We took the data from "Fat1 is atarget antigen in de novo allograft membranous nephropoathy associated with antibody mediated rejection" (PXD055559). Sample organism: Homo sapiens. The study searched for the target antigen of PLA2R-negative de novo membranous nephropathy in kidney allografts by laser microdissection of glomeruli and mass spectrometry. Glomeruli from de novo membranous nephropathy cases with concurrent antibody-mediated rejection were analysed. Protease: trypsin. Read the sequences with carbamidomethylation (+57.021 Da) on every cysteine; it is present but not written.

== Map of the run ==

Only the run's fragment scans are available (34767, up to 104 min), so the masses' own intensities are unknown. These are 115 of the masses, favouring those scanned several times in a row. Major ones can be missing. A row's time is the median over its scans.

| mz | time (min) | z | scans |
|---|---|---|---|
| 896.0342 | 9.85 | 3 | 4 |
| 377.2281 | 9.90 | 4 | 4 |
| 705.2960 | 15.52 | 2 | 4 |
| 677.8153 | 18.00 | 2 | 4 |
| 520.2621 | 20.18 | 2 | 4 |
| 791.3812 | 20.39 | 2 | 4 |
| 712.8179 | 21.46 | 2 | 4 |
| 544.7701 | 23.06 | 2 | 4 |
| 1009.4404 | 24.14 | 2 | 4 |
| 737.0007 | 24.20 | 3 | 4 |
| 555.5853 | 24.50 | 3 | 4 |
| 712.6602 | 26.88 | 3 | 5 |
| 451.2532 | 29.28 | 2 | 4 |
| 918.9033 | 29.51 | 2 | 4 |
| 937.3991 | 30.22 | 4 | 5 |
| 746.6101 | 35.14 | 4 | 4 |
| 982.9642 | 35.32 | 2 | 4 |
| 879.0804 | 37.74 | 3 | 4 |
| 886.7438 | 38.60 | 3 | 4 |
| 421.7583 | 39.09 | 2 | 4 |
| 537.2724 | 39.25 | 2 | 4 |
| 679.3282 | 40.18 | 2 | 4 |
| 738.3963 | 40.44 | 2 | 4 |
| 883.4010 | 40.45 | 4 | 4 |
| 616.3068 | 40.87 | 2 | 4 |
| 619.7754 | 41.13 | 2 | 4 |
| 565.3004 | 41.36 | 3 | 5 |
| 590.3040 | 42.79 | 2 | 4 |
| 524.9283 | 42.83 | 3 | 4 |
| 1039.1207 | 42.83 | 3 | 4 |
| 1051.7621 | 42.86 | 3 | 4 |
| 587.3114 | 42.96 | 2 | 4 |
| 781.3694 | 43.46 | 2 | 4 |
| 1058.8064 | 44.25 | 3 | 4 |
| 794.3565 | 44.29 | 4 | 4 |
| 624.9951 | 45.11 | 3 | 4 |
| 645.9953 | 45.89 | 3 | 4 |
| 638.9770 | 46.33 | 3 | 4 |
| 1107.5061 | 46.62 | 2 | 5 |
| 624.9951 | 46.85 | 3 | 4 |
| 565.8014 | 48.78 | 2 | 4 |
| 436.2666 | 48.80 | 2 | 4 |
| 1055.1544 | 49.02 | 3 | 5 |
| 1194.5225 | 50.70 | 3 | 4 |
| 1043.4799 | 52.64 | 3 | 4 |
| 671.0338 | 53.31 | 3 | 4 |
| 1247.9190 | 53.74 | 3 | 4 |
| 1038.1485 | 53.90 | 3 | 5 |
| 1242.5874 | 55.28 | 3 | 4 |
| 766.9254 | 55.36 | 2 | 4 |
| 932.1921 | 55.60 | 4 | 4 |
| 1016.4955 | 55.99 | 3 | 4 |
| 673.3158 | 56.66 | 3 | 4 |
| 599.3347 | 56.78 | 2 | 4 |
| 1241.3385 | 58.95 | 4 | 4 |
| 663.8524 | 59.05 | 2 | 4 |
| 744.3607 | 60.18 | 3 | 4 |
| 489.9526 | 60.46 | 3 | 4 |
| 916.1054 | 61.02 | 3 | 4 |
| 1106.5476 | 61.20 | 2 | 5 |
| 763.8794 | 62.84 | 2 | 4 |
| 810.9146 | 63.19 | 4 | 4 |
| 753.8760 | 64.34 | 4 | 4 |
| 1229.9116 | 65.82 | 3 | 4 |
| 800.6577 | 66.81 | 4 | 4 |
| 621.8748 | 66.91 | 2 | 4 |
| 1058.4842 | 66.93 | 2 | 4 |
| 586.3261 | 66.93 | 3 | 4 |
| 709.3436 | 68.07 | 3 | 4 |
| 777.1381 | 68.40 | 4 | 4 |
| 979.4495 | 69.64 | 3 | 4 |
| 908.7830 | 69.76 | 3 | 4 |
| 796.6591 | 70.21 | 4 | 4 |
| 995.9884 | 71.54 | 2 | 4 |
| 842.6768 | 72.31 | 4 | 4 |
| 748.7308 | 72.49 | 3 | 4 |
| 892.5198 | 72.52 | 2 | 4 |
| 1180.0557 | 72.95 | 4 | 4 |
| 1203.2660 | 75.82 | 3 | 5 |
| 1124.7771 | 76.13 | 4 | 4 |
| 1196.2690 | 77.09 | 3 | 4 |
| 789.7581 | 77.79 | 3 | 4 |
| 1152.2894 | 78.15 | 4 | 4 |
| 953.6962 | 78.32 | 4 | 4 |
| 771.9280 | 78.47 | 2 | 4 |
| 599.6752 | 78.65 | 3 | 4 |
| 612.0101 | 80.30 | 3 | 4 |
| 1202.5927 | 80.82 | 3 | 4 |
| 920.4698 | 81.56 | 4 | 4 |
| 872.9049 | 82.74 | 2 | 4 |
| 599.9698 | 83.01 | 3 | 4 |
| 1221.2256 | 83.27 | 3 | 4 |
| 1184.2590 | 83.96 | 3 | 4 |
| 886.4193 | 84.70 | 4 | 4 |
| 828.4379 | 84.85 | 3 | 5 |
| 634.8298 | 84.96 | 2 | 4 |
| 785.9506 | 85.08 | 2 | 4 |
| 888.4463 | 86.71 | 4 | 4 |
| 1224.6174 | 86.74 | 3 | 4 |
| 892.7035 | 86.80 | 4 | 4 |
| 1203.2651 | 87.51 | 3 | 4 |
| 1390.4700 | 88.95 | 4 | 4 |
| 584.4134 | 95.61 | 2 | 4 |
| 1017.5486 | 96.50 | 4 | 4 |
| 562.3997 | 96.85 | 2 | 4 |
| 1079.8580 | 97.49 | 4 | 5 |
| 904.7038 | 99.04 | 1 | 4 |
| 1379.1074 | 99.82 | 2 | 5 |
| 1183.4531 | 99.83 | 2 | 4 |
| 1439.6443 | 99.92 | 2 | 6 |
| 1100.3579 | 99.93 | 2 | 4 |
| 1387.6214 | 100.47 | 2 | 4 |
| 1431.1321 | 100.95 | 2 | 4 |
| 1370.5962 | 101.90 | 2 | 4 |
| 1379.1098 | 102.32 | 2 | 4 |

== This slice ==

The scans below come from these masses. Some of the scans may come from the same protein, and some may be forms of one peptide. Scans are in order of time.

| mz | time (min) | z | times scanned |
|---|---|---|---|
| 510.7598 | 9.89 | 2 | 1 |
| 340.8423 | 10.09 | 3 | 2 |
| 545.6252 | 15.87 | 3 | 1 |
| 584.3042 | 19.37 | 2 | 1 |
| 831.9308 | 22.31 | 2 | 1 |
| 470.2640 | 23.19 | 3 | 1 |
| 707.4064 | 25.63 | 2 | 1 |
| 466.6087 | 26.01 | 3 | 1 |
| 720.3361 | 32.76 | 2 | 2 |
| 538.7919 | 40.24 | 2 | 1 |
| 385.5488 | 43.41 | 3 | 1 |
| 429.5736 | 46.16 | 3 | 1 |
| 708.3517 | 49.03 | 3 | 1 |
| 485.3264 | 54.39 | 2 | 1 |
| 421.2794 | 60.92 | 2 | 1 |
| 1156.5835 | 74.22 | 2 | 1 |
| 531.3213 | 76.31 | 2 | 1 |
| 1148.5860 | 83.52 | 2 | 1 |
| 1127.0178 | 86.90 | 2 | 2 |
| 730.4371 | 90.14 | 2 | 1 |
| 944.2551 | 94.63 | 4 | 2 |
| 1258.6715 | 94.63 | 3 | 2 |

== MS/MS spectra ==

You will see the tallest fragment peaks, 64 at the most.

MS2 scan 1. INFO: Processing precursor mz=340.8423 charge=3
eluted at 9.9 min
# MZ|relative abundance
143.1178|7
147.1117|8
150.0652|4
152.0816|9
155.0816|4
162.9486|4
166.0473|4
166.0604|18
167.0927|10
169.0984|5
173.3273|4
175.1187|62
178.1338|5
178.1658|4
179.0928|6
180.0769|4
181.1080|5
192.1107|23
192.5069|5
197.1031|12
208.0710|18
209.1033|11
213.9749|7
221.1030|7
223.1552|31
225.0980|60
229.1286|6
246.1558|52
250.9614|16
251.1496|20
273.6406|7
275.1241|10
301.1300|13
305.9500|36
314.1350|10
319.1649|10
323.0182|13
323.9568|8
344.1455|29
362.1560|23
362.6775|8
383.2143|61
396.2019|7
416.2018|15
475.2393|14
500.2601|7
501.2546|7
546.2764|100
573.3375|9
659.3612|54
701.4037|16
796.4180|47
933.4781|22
Ions assigned: 175.1187 = y1 | 181.1080 = internal HA-CO | 192.1107 = y3²⁺ | 197.1031 = a2 | 209.1033 = internal HA | 223.1552 = internal HL-CO | 225.0980 = b2 | 229.1286 = y2-NH3 | 246.1558 = y2 | 251.1496 = internal HL | 273.6406 = y4²⁺ | 275.1241 = internal HH | 301.1300 = internal YH | 344.1455 = b3-H2O | 362.1560 = b3 | 383.2143 = y3 | 475.2393 = b4 | 546.2764 = y4 | 659.3612 = y5 | 796.4180 = y6 | 933.4781 = y7
Leading candidate: SHHLYHAR (0.99)

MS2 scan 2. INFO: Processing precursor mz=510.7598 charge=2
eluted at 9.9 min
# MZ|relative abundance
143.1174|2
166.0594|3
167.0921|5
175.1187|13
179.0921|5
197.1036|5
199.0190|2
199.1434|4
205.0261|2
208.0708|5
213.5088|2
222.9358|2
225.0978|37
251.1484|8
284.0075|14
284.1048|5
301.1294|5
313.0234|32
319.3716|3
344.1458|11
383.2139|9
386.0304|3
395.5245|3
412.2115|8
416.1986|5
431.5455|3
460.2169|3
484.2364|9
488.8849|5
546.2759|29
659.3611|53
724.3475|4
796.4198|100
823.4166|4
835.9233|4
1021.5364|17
Same neutral mass as scan 1, at another charge and at about the same time. Shared peaks include scan 1's b2, y1, y3, y4, y5 and y6.
Ions assigned: 175.1187 = y1 | 197.1036 = a2 | 225.0978 = b2 | 251.1484 = internal HL | 301.1294 = internal YH | 344.1458 = b3-H2O | 383.2139 = y3 | 546.2759 = y4 | 659.3611 = y5 | 796.4198 = y6
Leading candidate: SHHLYHAR (0.99)

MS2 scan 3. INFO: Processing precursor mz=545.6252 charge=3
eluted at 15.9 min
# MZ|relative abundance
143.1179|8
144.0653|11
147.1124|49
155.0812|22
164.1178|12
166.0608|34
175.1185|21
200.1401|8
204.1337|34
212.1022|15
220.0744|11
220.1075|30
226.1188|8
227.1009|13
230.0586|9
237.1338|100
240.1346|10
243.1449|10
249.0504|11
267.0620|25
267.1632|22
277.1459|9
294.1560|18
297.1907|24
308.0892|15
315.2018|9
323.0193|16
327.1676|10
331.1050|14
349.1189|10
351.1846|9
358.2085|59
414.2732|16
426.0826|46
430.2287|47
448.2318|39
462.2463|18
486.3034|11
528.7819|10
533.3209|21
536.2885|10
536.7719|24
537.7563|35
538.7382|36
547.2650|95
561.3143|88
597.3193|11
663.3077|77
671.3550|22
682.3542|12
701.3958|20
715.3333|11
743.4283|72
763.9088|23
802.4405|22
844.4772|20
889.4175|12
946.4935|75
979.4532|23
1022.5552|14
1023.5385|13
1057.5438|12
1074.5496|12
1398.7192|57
Ions assigned: 147.1124 = y1 | 212.1022 = internal GPG | 237.1338 = b2 | 243.1449 = y2-H2O | 294.1560 = b3 | 358.2085 = y3 | 430.2287 = y8²⁺ | 448.2318 = b5 | 486.3034 = y4 | 533.3209 = a6 | 561.3143 = b6 | 671.3550 = y13²⁺ | 701.3958 = y6 | 802.4405 = y7 | 946.4935 = y9 | 1074.5496 = y10 | 1398.7192 = y14
Leading candidate: VHGPGIQSGTTNKPNK (0.99)

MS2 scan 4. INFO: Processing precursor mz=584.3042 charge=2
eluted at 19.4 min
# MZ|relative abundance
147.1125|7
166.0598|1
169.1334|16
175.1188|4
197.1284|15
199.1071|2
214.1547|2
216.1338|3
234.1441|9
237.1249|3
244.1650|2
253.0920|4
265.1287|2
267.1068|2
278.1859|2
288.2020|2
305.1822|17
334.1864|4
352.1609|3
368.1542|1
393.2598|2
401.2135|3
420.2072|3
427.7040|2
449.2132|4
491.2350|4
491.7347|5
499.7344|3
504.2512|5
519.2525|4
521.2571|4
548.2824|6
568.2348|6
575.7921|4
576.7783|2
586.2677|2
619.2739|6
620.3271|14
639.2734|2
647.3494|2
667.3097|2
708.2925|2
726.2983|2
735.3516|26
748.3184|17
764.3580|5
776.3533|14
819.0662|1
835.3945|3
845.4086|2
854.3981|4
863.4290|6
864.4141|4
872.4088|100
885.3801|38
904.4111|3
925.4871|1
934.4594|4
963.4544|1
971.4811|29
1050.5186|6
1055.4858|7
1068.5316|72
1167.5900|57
Ions assigned: 147.1125 = y1 | 169.1334 = a2 | 197.1284 = b2 | 216.1338 = y2-H2O | 234.1441 = y2 | 253.0920 = internal HD | 278.1859 = b3-H2O | 305.1822 = y3 | 334.1864 = internal PVH | 352.1609 = internal VHD | 420.2072 = y4 | 427.7040 = y8-H2O²⁺ | 449.2132 = internal PVHD | 521.2571 = y5 | 548.2824 = b5 | 575.7921 = prec-NH3²⁺ | 620.3271 = y6 | 647.3494 = b6 | 735.3516 = y7 | 845.4086 = b8-H2O | 854.3981 = y8-H2O | 863.4290 = b8 | 872.4088 = y8 | 934.4594 = b9 | 971.4811 = y9 | 1050.5186 = y10-H2O | 1068.5316 = y10
Leading candidate: VPVHDVTDASK (0.99)
Further peaks fit a co-eluting peptide: LGIHEDSQNR, charge 2, m/z 584.79; its peaks: 175.1188 = y1 | 504.2512 = y4 | 748.3184 = y6 | 885.3801 = y7 | 1055.4858 = y9

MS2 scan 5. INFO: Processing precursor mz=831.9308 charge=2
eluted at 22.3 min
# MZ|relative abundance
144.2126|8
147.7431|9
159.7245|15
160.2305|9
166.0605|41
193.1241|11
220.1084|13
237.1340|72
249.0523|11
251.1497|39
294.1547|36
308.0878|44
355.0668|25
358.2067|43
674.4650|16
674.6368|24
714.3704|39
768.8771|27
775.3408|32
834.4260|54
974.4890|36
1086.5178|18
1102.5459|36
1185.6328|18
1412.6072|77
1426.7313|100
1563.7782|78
Ions assigned: 237.1340 = b2 | 294.1547 = b3 | 358.2067 = y3 | 974.4890 = y9 | 1102.5459 = y10 | 1426.7313 = y14 | 1563.7782 = y15
Leading candidate: VHGPGIQSGTTNK(fo)PNK (0.35)

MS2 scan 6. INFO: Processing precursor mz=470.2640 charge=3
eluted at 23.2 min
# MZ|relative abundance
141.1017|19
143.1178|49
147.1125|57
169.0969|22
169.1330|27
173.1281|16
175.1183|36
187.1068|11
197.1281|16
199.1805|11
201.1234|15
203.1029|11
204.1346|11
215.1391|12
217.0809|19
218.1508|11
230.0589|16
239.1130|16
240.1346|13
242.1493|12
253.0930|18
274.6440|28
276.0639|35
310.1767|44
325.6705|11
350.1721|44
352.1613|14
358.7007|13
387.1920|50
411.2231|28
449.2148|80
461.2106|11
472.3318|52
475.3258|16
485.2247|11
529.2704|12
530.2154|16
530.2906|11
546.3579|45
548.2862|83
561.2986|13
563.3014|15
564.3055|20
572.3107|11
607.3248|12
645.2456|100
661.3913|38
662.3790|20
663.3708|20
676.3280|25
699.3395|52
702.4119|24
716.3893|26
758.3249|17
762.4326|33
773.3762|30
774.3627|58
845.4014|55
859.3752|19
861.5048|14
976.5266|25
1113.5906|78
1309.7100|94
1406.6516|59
Compared with scan 4, the neutral mass is about 241.18 Da heavier. The peaks in common include that scan's b2, b5 and y1. Moved by the same mass: that scan's y2 to 475.3258 (y4 here), y3 to 546.3579 (y5 here), y4 to 661.3913 (y6 here), y5 to 762.4326 (y7 here), y6 to 861.5048 (y8 here).
Ions assigned: 147.1125 = y1 | 169.1330 = a2 | 197.1281 = b2 | 274.6440 = b5²⁺ | 352.1613 = internal VHD | 449.2148 = internal PVHD | 475.3258 = y4 | 546.3579 = y5 | 548.2862 = b5 | 661.3913 = y6 | 762.4326 = y7 | 845.4014 = b8-H2O | 861.5048 = y8 | 976.5266 = y9 | 1113.5906 = y10 | 1309.7100 = y12
Leading candidate: VPVHDVTDASK(me)VK (0.75) / VPVHDVTDASKVK(me) (0.10)
Localization is not certain.

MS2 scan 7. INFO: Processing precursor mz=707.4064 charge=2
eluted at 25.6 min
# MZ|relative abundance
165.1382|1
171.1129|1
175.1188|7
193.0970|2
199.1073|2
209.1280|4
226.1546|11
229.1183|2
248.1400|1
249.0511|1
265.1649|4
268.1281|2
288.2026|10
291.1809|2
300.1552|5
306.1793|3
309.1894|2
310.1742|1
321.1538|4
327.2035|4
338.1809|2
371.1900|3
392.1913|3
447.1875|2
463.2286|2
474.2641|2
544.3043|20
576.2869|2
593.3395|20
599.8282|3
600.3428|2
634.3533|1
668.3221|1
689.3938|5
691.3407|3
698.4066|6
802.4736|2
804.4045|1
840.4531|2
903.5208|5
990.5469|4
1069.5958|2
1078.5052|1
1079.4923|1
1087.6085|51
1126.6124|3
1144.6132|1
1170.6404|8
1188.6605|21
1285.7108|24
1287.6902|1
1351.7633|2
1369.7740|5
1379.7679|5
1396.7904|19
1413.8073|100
Ions assigned: nothing assigned
Leading candidate: none found

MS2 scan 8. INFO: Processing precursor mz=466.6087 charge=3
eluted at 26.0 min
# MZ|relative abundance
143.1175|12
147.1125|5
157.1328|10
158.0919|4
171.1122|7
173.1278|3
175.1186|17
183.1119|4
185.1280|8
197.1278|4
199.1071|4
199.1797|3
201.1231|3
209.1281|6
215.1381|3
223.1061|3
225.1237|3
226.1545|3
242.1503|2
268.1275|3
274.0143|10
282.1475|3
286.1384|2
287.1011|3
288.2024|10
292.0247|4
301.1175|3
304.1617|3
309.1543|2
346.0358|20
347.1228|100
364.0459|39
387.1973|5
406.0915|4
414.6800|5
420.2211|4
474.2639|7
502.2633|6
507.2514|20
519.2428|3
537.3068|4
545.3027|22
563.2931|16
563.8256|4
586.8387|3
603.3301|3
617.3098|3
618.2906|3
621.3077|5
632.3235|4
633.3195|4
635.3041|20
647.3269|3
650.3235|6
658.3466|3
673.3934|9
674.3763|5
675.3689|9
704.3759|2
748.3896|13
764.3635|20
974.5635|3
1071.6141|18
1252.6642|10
Ions assigned: 158.0919 = y1-NH3 | 175.1186 = y1 | 209.1281 = y3²⁺ | 226.1545 = b2 | 288.2024 = y2 | 474.2639 = y4 | 545.3027 = y5 | 586.8387 = y11²⁺ | 673.3934 = y6 | 974.5635 = y9 | 1071.6141 = y10
Leading candidate: KPTPSTLKAGELR (0.99)

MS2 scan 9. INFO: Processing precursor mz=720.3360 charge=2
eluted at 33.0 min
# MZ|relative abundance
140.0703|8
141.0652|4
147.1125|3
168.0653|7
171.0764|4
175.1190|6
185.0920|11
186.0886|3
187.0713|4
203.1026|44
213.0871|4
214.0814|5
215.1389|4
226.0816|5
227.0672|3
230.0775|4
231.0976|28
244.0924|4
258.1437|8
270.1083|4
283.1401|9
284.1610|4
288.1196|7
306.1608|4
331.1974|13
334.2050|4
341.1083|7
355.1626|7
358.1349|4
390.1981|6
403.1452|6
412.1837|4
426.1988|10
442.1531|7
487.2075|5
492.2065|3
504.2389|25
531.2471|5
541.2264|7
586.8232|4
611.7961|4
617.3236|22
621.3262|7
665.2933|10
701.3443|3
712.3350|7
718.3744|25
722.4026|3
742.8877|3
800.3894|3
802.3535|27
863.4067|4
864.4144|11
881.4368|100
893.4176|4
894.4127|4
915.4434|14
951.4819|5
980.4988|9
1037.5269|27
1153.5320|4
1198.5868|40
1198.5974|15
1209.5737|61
Ions assigned: 147.1125 = y1 | 187.0713 = internal EG | 203.1026 = a2 | 213.0871 = b2-H2O | 215.1389 = internal TL | 226.0816 = internal NE-H2O | 230.0775 = internal GDG | 231.0976 = b2 | 244.0924 = internal NE | 258.1437 = y2-H2O | 270.1083 = b3-H2O | 288.1196 = b3 | 358.1349 = internal NNE | 390.1981 = y3 | 403.1452 = b4 | 442.1531 = b5-H2O | 504.2389 = y4 | 541.2264 = b6-H2O | 617.3236 = y5 | 701.3443 = y6-NH3 | 718.3744 = y6 | 864.4144 = y7-NH3 | 881.4368 = y7 | 980.4988 = y8 | 1037.5269 = y9 | 1209.5737 = y11
Leading candidate: TEGDGVYTLNNEK (0.99)

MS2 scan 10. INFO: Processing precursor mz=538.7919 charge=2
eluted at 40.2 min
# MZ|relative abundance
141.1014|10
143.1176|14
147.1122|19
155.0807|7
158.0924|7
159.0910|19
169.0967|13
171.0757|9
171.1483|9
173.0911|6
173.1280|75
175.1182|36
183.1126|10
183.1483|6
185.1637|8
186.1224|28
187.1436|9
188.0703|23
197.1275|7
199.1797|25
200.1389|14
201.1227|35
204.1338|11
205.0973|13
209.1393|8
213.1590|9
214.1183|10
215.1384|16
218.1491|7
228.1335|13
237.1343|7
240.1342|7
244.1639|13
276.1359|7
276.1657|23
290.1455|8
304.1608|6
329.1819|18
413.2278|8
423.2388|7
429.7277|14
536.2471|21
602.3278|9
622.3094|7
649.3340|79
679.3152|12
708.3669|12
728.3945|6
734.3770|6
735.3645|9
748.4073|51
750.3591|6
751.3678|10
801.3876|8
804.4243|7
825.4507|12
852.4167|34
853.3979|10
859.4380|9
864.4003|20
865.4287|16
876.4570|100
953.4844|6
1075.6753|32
Ions assigned: 158.0924 = y1-NH3 | 173.1280 = a2 | 175.1182 = y1 | 183.1126 = b2-H2O | 185.1637 = internal VI-CO | 200.1389 = internal VQ-CO | 201.1227 = b2 | 213.1590 = internal VI | 228.1335 = internal VQ | 276.1657 = y2 | 329.1819 = b3 | 429.7277 = y7-H2O²⁺ | 536.2471 = y4 | 649.3340 = y5 | 859.4380 = y7-NH3 | 876.4570 = y7
Leading candidate: TVQVIMETR (0.99)

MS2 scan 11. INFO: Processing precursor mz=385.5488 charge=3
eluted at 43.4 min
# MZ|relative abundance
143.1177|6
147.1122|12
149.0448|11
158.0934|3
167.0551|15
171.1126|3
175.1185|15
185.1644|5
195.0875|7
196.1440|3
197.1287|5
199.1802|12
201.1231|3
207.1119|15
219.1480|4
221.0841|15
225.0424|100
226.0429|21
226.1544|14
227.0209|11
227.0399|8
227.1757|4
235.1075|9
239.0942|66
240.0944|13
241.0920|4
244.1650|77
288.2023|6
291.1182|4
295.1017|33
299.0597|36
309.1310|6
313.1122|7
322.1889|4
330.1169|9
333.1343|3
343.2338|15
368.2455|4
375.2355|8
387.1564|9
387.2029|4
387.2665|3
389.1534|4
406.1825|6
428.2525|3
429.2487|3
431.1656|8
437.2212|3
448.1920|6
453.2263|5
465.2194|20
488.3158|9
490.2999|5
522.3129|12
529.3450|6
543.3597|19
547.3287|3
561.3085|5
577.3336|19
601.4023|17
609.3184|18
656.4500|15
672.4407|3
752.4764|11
Ions assigned: 147.1122 = y1 | 226.1544 = y2-H2O | 244.1650 = y2 | 291.1182 = b3-H2O | 309.1310 = b3 | 343.2338 = y3 | 437.2212 = a5 | 448.1920 = b5-NH3 | 465.2194 = b5 | 490.2999 = y4 | 577.3336 = y5
Leading candidate: NGHVGISFVPK (0.99)

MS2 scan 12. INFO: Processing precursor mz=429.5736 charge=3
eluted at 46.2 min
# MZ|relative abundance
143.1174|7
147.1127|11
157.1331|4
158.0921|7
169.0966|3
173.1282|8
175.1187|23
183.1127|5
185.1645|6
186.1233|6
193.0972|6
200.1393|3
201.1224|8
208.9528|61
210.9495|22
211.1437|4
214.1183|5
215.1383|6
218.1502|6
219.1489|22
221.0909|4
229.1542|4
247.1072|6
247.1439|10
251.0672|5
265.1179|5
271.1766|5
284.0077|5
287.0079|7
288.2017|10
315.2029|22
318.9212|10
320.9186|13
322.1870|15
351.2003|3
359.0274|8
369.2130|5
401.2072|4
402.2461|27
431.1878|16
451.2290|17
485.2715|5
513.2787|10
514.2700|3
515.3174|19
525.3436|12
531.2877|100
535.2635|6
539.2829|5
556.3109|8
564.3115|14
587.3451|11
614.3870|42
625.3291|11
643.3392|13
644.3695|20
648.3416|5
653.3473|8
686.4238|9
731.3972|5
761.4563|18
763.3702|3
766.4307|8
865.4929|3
Ions assigned: 158.0921 = y1-NH3 | 175.1187 = y1 | 271.1766 = y2-NH3 | 288.2017 = y2 | 402.2461 = y3 | 485.2715 = b4 | 513.2787 = y4-H2O | 531.2877 = y4 | 539.2829 = b5-NH3 | 556.3109 = b5 | 625.3291 = b6-H2O | 643.3392 = b6 | 644.3695 = y5 | 731.3972 = y6
Leading candidate: NKLEASIENLR (0.99)

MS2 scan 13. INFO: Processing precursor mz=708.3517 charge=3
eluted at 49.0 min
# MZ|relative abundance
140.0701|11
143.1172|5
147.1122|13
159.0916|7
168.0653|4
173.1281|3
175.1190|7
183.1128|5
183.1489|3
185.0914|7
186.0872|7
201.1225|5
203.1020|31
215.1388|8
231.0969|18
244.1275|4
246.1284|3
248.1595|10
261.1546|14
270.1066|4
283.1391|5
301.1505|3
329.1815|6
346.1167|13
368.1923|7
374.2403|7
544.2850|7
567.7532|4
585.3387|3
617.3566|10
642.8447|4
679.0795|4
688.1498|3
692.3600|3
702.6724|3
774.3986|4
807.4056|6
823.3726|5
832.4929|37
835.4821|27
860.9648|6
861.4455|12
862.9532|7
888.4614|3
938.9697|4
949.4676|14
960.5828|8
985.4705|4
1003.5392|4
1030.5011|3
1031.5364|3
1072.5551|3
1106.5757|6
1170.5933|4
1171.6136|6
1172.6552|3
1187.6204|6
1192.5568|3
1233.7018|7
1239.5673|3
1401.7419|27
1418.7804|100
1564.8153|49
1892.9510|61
Ions assigned: 147.1122 = y1 | 159.0916 = W immonium | 203.1020 = a2 | 231.0969 = b2 | 244.1275 = y2-NH3 | 261.1546 = y2 | 270.1066 = b3-H2O | 329.1815 = internal TLN | 374.2403 = y3 | 692.3600 = y11-H2O²⁺ | 702.6724 = prec-NH3³⁺ | 774.3986 = y12-NH3²⁺ | 860.9648 = y14²⁺ | 1170.5933 = y9-NH3 | 1187.6204 = y9 | 1401.7419 = y11 | 1564.8153 = y12 | 1892.9510 = y16
Leading candidate: TEGDGVYTLNNEK(me)QWINK (0.30) / TEGDGVYTLNNE(me)KQWINK (0.05)
Localization is not certain.

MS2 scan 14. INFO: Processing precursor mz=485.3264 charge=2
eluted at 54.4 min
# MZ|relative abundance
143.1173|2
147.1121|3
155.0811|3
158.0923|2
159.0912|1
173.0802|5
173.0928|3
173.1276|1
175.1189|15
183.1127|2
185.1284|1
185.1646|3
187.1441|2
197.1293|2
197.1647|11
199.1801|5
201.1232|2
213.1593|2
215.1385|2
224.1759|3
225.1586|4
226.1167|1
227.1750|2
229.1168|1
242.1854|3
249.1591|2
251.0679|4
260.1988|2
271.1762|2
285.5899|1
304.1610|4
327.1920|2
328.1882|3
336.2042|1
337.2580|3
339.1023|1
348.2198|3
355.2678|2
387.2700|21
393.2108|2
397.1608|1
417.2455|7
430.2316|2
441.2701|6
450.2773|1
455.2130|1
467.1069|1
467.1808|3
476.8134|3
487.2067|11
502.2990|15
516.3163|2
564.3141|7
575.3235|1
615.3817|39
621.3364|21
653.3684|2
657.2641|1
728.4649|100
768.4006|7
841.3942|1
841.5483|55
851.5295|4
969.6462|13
Ions assigned: 158.0923 = y1-NH3 | 175.1189 = y1 | 185.1646 = internal VI-CO | 199.1801 = internal LI-CO | 201.1232 = internal ID-CO | 213.1593 = internal VI | 224.1759 = b2-H2O | 225.1586 = b2-NH3 | 227.1750 = internal LI | 229.1168 = internal ID | 242.1854 = b2 | 271.1762 = y2-NH3 | 328.1882 = internal IDV | 337.2580 = b3-H2O | 355.2678 = b3 | 387.2700 = y3 | 441.2701 = internal IIDV | 476.8134 = prec-NH3²⁺ | 502.2990 = y4 | 615.3817 = y5 | 728.4649 = y6 | 841.5483 = y7 | 969.6462 = prec
Leading candidate: KLIIDVIR (0.99)

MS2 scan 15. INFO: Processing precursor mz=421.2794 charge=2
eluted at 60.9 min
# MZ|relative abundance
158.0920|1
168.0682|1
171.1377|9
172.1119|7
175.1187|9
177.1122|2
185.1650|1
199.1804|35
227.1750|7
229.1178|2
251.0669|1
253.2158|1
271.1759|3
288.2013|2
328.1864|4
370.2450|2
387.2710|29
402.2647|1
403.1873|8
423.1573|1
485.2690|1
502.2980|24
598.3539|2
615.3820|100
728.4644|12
Against scan 14, the neutral mass is about 128.09 Da lighter. Recurring here: scan 14's y1, y3, y4, y5 and y6. Moved by the same mass: scan 14's b3 to 227.1750 (b2 here).
Ions assigned: 158.0920 = y1-NH3 | 175.1187 = y1 | 199.1804 = a2 | 227.1750 = b2 | 229.1178 = internal ID | 271.1759 = y2-NH3 | 288.2013 = y2 | 328.1864 = internal IDV | 370.2450 = y3-NH3 | 387.2710 = y3 | 485.2690 = y4-NH3 | 502.2980 = y4 | 598.3539 = y5-NH3 | 615.3820 = y5 | 728.4644 = y6
Leading candidate: LIIDVIR (0.99)

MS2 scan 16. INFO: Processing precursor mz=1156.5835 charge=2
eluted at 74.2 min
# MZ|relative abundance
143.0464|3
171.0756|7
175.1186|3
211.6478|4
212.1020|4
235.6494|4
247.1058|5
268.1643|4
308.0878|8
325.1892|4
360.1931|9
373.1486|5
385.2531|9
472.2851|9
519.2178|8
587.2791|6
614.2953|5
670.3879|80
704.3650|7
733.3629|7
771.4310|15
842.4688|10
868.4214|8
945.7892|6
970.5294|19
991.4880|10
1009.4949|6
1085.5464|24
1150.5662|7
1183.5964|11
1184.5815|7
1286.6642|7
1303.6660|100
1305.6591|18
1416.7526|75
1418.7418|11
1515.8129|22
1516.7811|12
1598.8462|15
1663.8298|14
Ions assigned: 175.1186 = y1 | 360.1931 = internal IM(ox)V | 385.2531 = y3 | 472.2851 = y4 | 519.2178 = b6-H2O | 670.3879 = y6 | 771.4310 = y7 | 842.4688 = y8 | 970.5294 = y9 | 991.4880 = b10-H2O | 1009.4949 = b10 | 1085.5464 = y10 | 1303.6660 = y12 | 1416.7526 = y13 | 1515.8129 = y14 | 1598.8462 = y15-CH4SO
Leading candidate: GAGSYTIM(ox)VLFADQATPTSPIR (0.99)

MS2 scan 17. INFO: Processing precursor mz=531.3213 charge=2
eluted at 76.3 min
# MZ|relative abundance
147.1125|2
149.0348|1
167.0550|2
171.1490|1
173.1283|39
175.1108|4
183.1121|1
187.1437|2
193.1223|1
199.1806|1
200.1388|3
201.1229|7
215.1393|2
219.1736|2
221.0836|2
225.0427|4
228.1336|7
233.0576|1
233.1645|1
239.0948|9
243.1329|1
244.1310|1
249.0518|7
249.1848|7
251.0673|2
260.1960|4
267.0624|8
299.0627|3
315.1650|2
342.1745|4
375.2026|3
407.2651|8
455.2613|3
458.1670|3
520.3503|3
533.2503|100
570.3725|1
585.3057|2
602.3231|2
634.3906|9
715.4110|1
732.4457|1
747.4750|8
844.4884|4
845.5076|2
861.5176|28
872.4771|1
Ions assigned: 147.1125 = y1 | 173.1283 = a2 | 183.1121 = b2-H2O | 201.1229 = b2 | 260.1960 = y2 | 315.1650 = b3 | 342.1745 = internal NLN | 375.2026 = internal NIF | 407.2651 = y3 | 455.2613 = internal LNLN | 520.3503 = y4 | 634.3906 = y5 | 747.4750 = y6 | 844.4884 = y7-NH3 | 861.5176 = y7
Leading candidate: SLNLNIFLK (0.99)

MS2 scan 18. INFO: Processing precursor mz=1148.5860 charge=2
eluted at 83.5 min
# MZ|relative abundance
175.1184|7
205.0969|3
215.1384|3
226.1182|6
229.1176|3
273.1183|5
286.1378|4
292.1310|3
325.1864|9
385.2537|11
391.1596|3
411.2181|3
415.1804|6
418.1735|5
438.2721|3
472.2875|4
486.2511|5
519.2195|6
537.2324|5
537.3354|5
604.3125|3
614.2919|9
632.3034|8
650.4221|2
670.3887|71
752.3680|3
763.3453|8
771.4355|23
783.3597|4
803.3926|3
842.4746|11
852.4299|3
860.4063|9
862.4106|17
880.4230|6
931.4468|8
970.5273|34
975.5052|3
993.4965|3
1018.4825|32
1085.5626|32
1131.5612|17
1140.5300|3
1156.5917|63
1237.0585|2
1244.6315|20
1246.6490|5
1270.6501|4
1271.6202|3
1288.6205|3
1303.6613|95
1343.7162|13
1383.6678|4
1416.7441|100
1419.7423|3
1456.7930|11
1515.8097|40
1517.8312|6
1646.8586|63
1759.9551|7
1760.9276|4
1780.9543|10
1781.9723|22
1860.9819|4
Against scan 16, this peptide measures about 15.99 Da lighter. Shared peaks include scan 16's y6, y7, y8, y9, y10, y12, y13 and y14. Shifted by that mass: that scan's b10 to 993.4965.
Ions assigned: 175.1184 = y1 | 215.1384 = internal TI | 273.1183 = b4 | 286.1378 = internal PTS | 385.2537 = y3 | 418.1735 = b5-H2O | 472.2875 = y4 | 519.2195 = b6-H2O | 537.2324 = b6 | 632.3034 = b7-H2O | 670.3887 = y6 | 763.3453 = b8-H2O | 771.4355 = y7 | 842.4746 = y8 | 852.4299 = a9 | 862.4106 = b9-H2O | 880.4230 = b9 | 970.5273 = y9 | 975.5052 = b10-H2O | 993.4965 = b10 | 1085.5626 = y10 | 1156.5917 = y11 | 1303.6613 = y12 | 1416.7441 = y13 | 1515.8097 = y14 | 1646.8586 = y15 | 1759.9551 = y16 | 1860.9819 = y17
Leading candidate: GAGSYTIMVLFADQATPTSPIR (0.99)
Further peaks fit a co-eluting peptide: VEEGVPQVLVLISAGPSSDEIR, charge 2, m/z 1147.62; its peaks: 229.1176 = b2 | 415.1804 = b4 | 803.3926 = y7 | 860.4063 = y8 | 931.4468 = y9 | 1018.4825 = y10 | 1131.5612 = y11 | 1343.7162 = y13 | 1456.7930 = y14

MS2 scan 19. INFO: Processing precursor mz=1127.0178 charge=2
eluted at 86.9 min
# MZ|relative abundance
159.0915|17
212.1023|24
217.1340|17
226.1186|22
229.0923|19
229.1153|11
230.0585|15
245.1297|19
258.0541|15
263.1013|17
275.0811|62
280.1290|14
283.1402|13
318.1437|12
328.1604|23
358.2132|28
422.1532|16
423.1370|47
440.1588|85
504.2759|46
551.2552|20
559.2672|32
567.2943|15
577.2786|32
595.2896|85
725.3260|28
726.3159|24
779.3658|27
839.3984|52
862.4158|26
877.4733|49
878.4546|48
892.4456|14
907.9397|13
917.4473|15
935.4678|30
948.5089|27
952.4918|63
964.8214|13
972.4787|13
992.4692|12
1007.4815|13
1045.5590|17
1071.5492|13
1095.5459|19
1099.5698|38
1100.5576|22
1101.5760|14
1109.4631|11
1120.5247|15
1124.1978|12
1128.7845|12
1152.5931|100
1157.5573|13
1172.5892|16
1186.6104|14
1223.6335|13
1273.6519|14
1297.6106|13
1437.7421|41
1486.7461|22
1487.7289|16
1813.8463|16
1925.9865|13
Ions assigned: 263.1013 = y2-NH3 | 280.1290 = y2 | 328.1604 = internal NNV | 358.2132 = internal PFL | 423.1370 = y3-NH3 | 440.1588 = y3 | 567.2943 = a5 | 577.2786 = b5-H2O | 595.2896 = b5 | 839.3984 = b7 | 935.4678 = b8-NH3 | 952.4918 = b8 | 1099.5698 = b9 | 1486.7461 = b12 | 1813.8463 = b15
Leading candidate: KFSTMPFLFCNINNVCNF (0.90)

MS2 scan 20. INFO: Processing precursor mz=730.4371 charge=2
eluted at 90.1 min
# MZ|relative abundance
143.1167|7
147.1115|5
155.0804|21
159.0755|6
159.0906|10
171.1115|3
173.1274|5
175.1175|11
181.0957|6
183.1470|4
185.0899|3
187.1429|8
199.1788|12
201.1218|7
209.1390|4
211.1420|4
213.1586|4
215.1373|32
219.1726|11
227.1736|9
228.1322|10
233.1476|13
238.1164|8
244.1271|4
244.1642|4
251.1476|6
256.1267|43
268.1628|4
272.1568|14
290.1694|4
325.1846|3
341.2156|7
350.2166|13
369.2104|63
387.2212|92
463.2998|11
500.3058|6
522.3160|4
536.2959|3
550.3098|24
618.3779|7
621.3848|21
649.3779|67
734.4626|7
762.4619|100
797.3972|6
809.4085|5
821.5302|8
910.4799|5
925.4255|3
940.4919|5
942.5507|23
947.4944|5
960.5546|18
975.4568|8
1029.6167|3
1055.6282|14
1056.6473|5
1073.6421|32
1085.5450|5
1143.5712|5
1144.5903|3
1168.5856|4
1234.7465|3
Ions assigned: 155.0804 = internal PG | 159.0755 = internal GT | 159.0906 = W immonium | 183.1470 = internal LP-CO | 211.1420 = internal LP | 213.1586 = internal VL | 215.1373 = y2-H2O | 233.1476 = y2 | 238.1164 = internal PGT-H2O | 251.1476 = internal LH | 256.1267 = internal PGT | 268.1628 = internal LPG | 272.1568 = y3-H2O | 290.1694 = y3 | 350.2166 = internal LHV | 369.2104 = y4-H2O | 387.2212 = y4 | 463.2998 = internal LHVL | 500.3058 = y5 | 522.3160 = a4 | 536.2959 = internal WLHV | 550.3098 = b4 | 621.3848 = a5 | 649.3779 = b5 | 734.4626 = a6 | 762.4619 = b6 | 942.5507 = b8-H2O | 960.5546 = b8 | 1055.6282 = b9-H2O | 1073.6421 = b9
Leading candidate: LWLHVLPTLPGTL (0.98)

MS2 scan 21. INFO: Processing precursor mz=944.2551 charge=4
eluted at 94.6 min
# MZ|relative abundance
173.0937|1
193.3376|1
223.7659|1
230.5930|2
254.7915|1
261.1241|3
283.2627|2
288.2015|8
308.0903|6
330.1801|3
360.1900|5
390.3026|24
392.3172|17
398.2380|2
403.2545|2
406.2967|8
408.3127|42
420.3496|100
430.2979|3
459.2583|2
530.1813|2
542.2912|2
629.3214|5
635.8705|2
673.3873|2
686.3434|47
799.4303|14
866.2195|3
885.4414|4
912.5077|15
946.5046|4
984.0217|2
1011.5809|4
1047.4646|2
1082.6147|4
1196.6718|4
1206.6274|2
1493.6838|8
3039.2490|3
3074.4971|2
Ions assigned: 288.2015 = y2 | 330.1801 = b3-H2O | 360.1900 = internal VPY | 398.2380 = internal VINA | 459.2583 = internal VPYV | 629.3214 = y5 | 673.3873 = internal PYVVTL | 686.3434 = y6 | 799.4303 = y7 | 912.5077 = y8 | 1011.5809 = y9 | 1082.6147 = y10 | 1493.6838 = b14
Leading candidate: FSIVMNELSGSDNVPYVVTLLSVINAVILGPEDLR (0.90)

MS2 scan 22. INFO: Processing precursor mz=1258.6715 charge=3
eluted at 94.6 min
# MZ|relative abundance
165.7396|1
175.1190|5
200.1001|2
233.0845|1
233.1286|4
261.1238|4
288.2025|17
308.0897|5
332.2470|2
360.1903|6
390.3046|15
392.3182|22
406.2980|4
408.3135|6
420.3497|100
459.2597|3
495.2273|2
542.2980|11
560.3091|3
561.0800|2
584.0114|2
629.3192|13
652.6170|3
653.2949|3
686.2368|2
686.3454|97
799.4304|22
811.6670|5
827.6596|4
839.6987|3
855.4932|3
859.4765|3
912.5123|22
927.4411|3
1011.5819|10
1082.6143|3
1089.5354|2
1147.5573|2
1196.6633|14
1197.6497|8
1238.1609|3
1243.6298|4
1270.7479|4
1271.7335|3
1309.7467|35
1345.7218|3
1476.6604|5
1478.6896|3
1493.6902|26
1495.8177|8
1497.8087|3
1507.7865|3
Same neutral mass as scan 21, at another charge and at about the same time. Shared peaks include scan 21's b14, y2, y5, y6, y7, y8, y9 and y10.
Ions assigned: 175.1190 = y1 | 233.1286 = internal PY-CO | 261.1238 = internal PY | 288.2025 = y2 | 360.1903 = internal VPY | 459.2597 = internal VPYV | 560.3091 = internal PYVVT | 629.3192 = y5 | 686.3454 = y6 | 799.4304 = y7 | 912.5123 = y8 | 1011.5819 = y9 | 1082.6143 = y10 | 1196.6633 = y11 | 1309.7467 = y12 | 1476.6604 = b14-NH3 | 1493.6902 = b14
Leading candidate: FSIVMNELSGSDNVPYVVTLLSVINAVILGPEDLR (0.90)

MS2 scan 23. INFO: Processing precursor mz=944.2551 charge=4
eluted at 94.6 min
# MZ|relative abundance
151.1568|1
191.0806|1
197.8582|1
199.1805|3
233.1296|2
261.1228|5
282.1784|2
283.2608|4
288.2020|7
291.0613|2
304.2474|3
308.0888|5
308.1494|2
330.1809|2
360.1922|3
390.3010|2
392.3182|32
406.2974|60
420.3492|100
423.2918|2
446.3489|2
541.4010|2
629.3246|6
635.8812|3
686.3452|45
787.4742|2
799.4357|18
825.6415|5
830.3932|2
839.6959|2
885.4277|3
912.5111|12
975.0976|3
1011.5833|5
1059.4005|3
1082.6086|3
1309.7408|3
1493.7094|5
The same precursor as scan 21 and at about the same time. Recurring here: scan 21's b14, y2, y5, y6, y7, y8, y9 and y10.
Ions assigned: 288.2020 = y2 | 330.1809 = b3-H2O | 360.1922 = internal VPY | 629.3246 = y5 | 686.3452 = y6 | 799.4357 = y7 | 912.5111 = y8 | 1011.5833 = y9 | 1082.6086 = y10 | 1309.7408 = y12 | 1493.7094 = b14
Leading candidate: FSIVMNELSGSDNVPYVVTLLSVINAVILGPEDLR (0.90)

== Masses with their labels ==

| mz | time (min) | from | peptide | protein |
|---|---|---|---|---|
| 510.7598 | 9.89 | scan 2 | SHHLYHAR | INHBE |
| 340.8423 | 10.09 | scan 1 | SHHLYHAR | INHBE |
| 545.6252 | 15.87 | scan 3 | VHGPGIQSGTTNKPNK | FLNA |
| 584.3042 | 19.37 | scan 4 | VPVHDVTDASK | FLNA |
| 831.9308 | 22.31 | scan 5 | VHGPGIQSGTTNK(fo)PNK (only a guess) | FLNA, if the peptide is right |
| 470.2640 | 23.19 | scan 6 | VPVHDVTDASK(me)VK (site uncertain) | FLNA |
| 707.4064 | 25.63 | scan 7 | no label | - |
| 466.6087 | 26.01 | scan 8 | KPTPSTLKAGELR | COL4A1 |
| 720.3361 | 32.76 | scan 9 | TEGDGVYTLNNEK | HP |
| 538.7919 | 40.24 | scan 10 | TVQVIMETR | PLCG2 |
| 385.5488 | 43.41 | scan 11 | NGHVGISFVPK | FLNA |
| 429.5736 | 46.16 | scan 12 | NKLEASIENLR | IQGAP2 |
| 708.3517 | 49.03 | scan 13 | TEGDGVYTLNNEK(me)QWINK (only a guess) | HP, if the peptide is right |
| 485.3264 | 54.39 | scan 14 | KLIIDVIR | IQGAP2 |
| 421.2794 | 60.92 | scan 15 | LIIDVIR | IQGAP2 |
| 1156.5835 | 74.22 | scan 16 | GAGSYTIM(ox)VLFADQATPTSPIR | FLNA |
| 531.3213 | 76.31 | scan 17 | SLNLNIFLK | INF2 |
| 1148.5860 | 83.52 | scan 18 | GAGSYTIMVLFADQATPTSPIR | FLNA |
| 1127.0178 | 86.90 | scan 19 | KFSTMPFLFCNINNVCNF | COL4A1 |
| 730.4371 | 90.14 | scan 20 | LWLHVLPTLPGTL | INHBE |
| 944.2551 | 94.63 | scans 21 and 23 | FSIVMNELSGSDNVPYVVTLLSVINAVILGPEDLR | INF2 |
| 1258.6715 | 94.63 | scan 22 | FSIVMNELSGSDNVPYVVTLLSVINAVILGPEDLR | INF2 |

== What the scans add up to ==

- Scans 1, 2 and 20: 2 peptides of Inhibin beta E chain (INHBE, P58166). These scans cover residues 118-138 of its 350 residues.
- Scans 3, 4, 6, 11, 16 and 18: 5 peptides of Filamin-A (FLNA, P21333). These scans cover residues 842-863, 1360-1375, 1440-1452 and 2004-2014 of its 2647 residues. Scan 5 may belong here too.
- Scans 8 and 19: 2 peptides of Collagen alpha-1(IV) chain (COL4A1, P02462). These scans cover residues 1496-1513 and 1644-1656 of its 1669 residues.
- Scans 12, 14 and 15: 3 peptides of Ras GTPase-activating-like protein IQGAP2 (IQGAP2, Q13576). These scans cover residues 1042-1052 and 1305-1312 of its 1575 residues.
- Scans 17, 21, 22 and 23: 2 peptides of Inverted formin-2 (INF2, Q27J81). These scans cover residues 178-212 and 638-646 of its 1249 residues.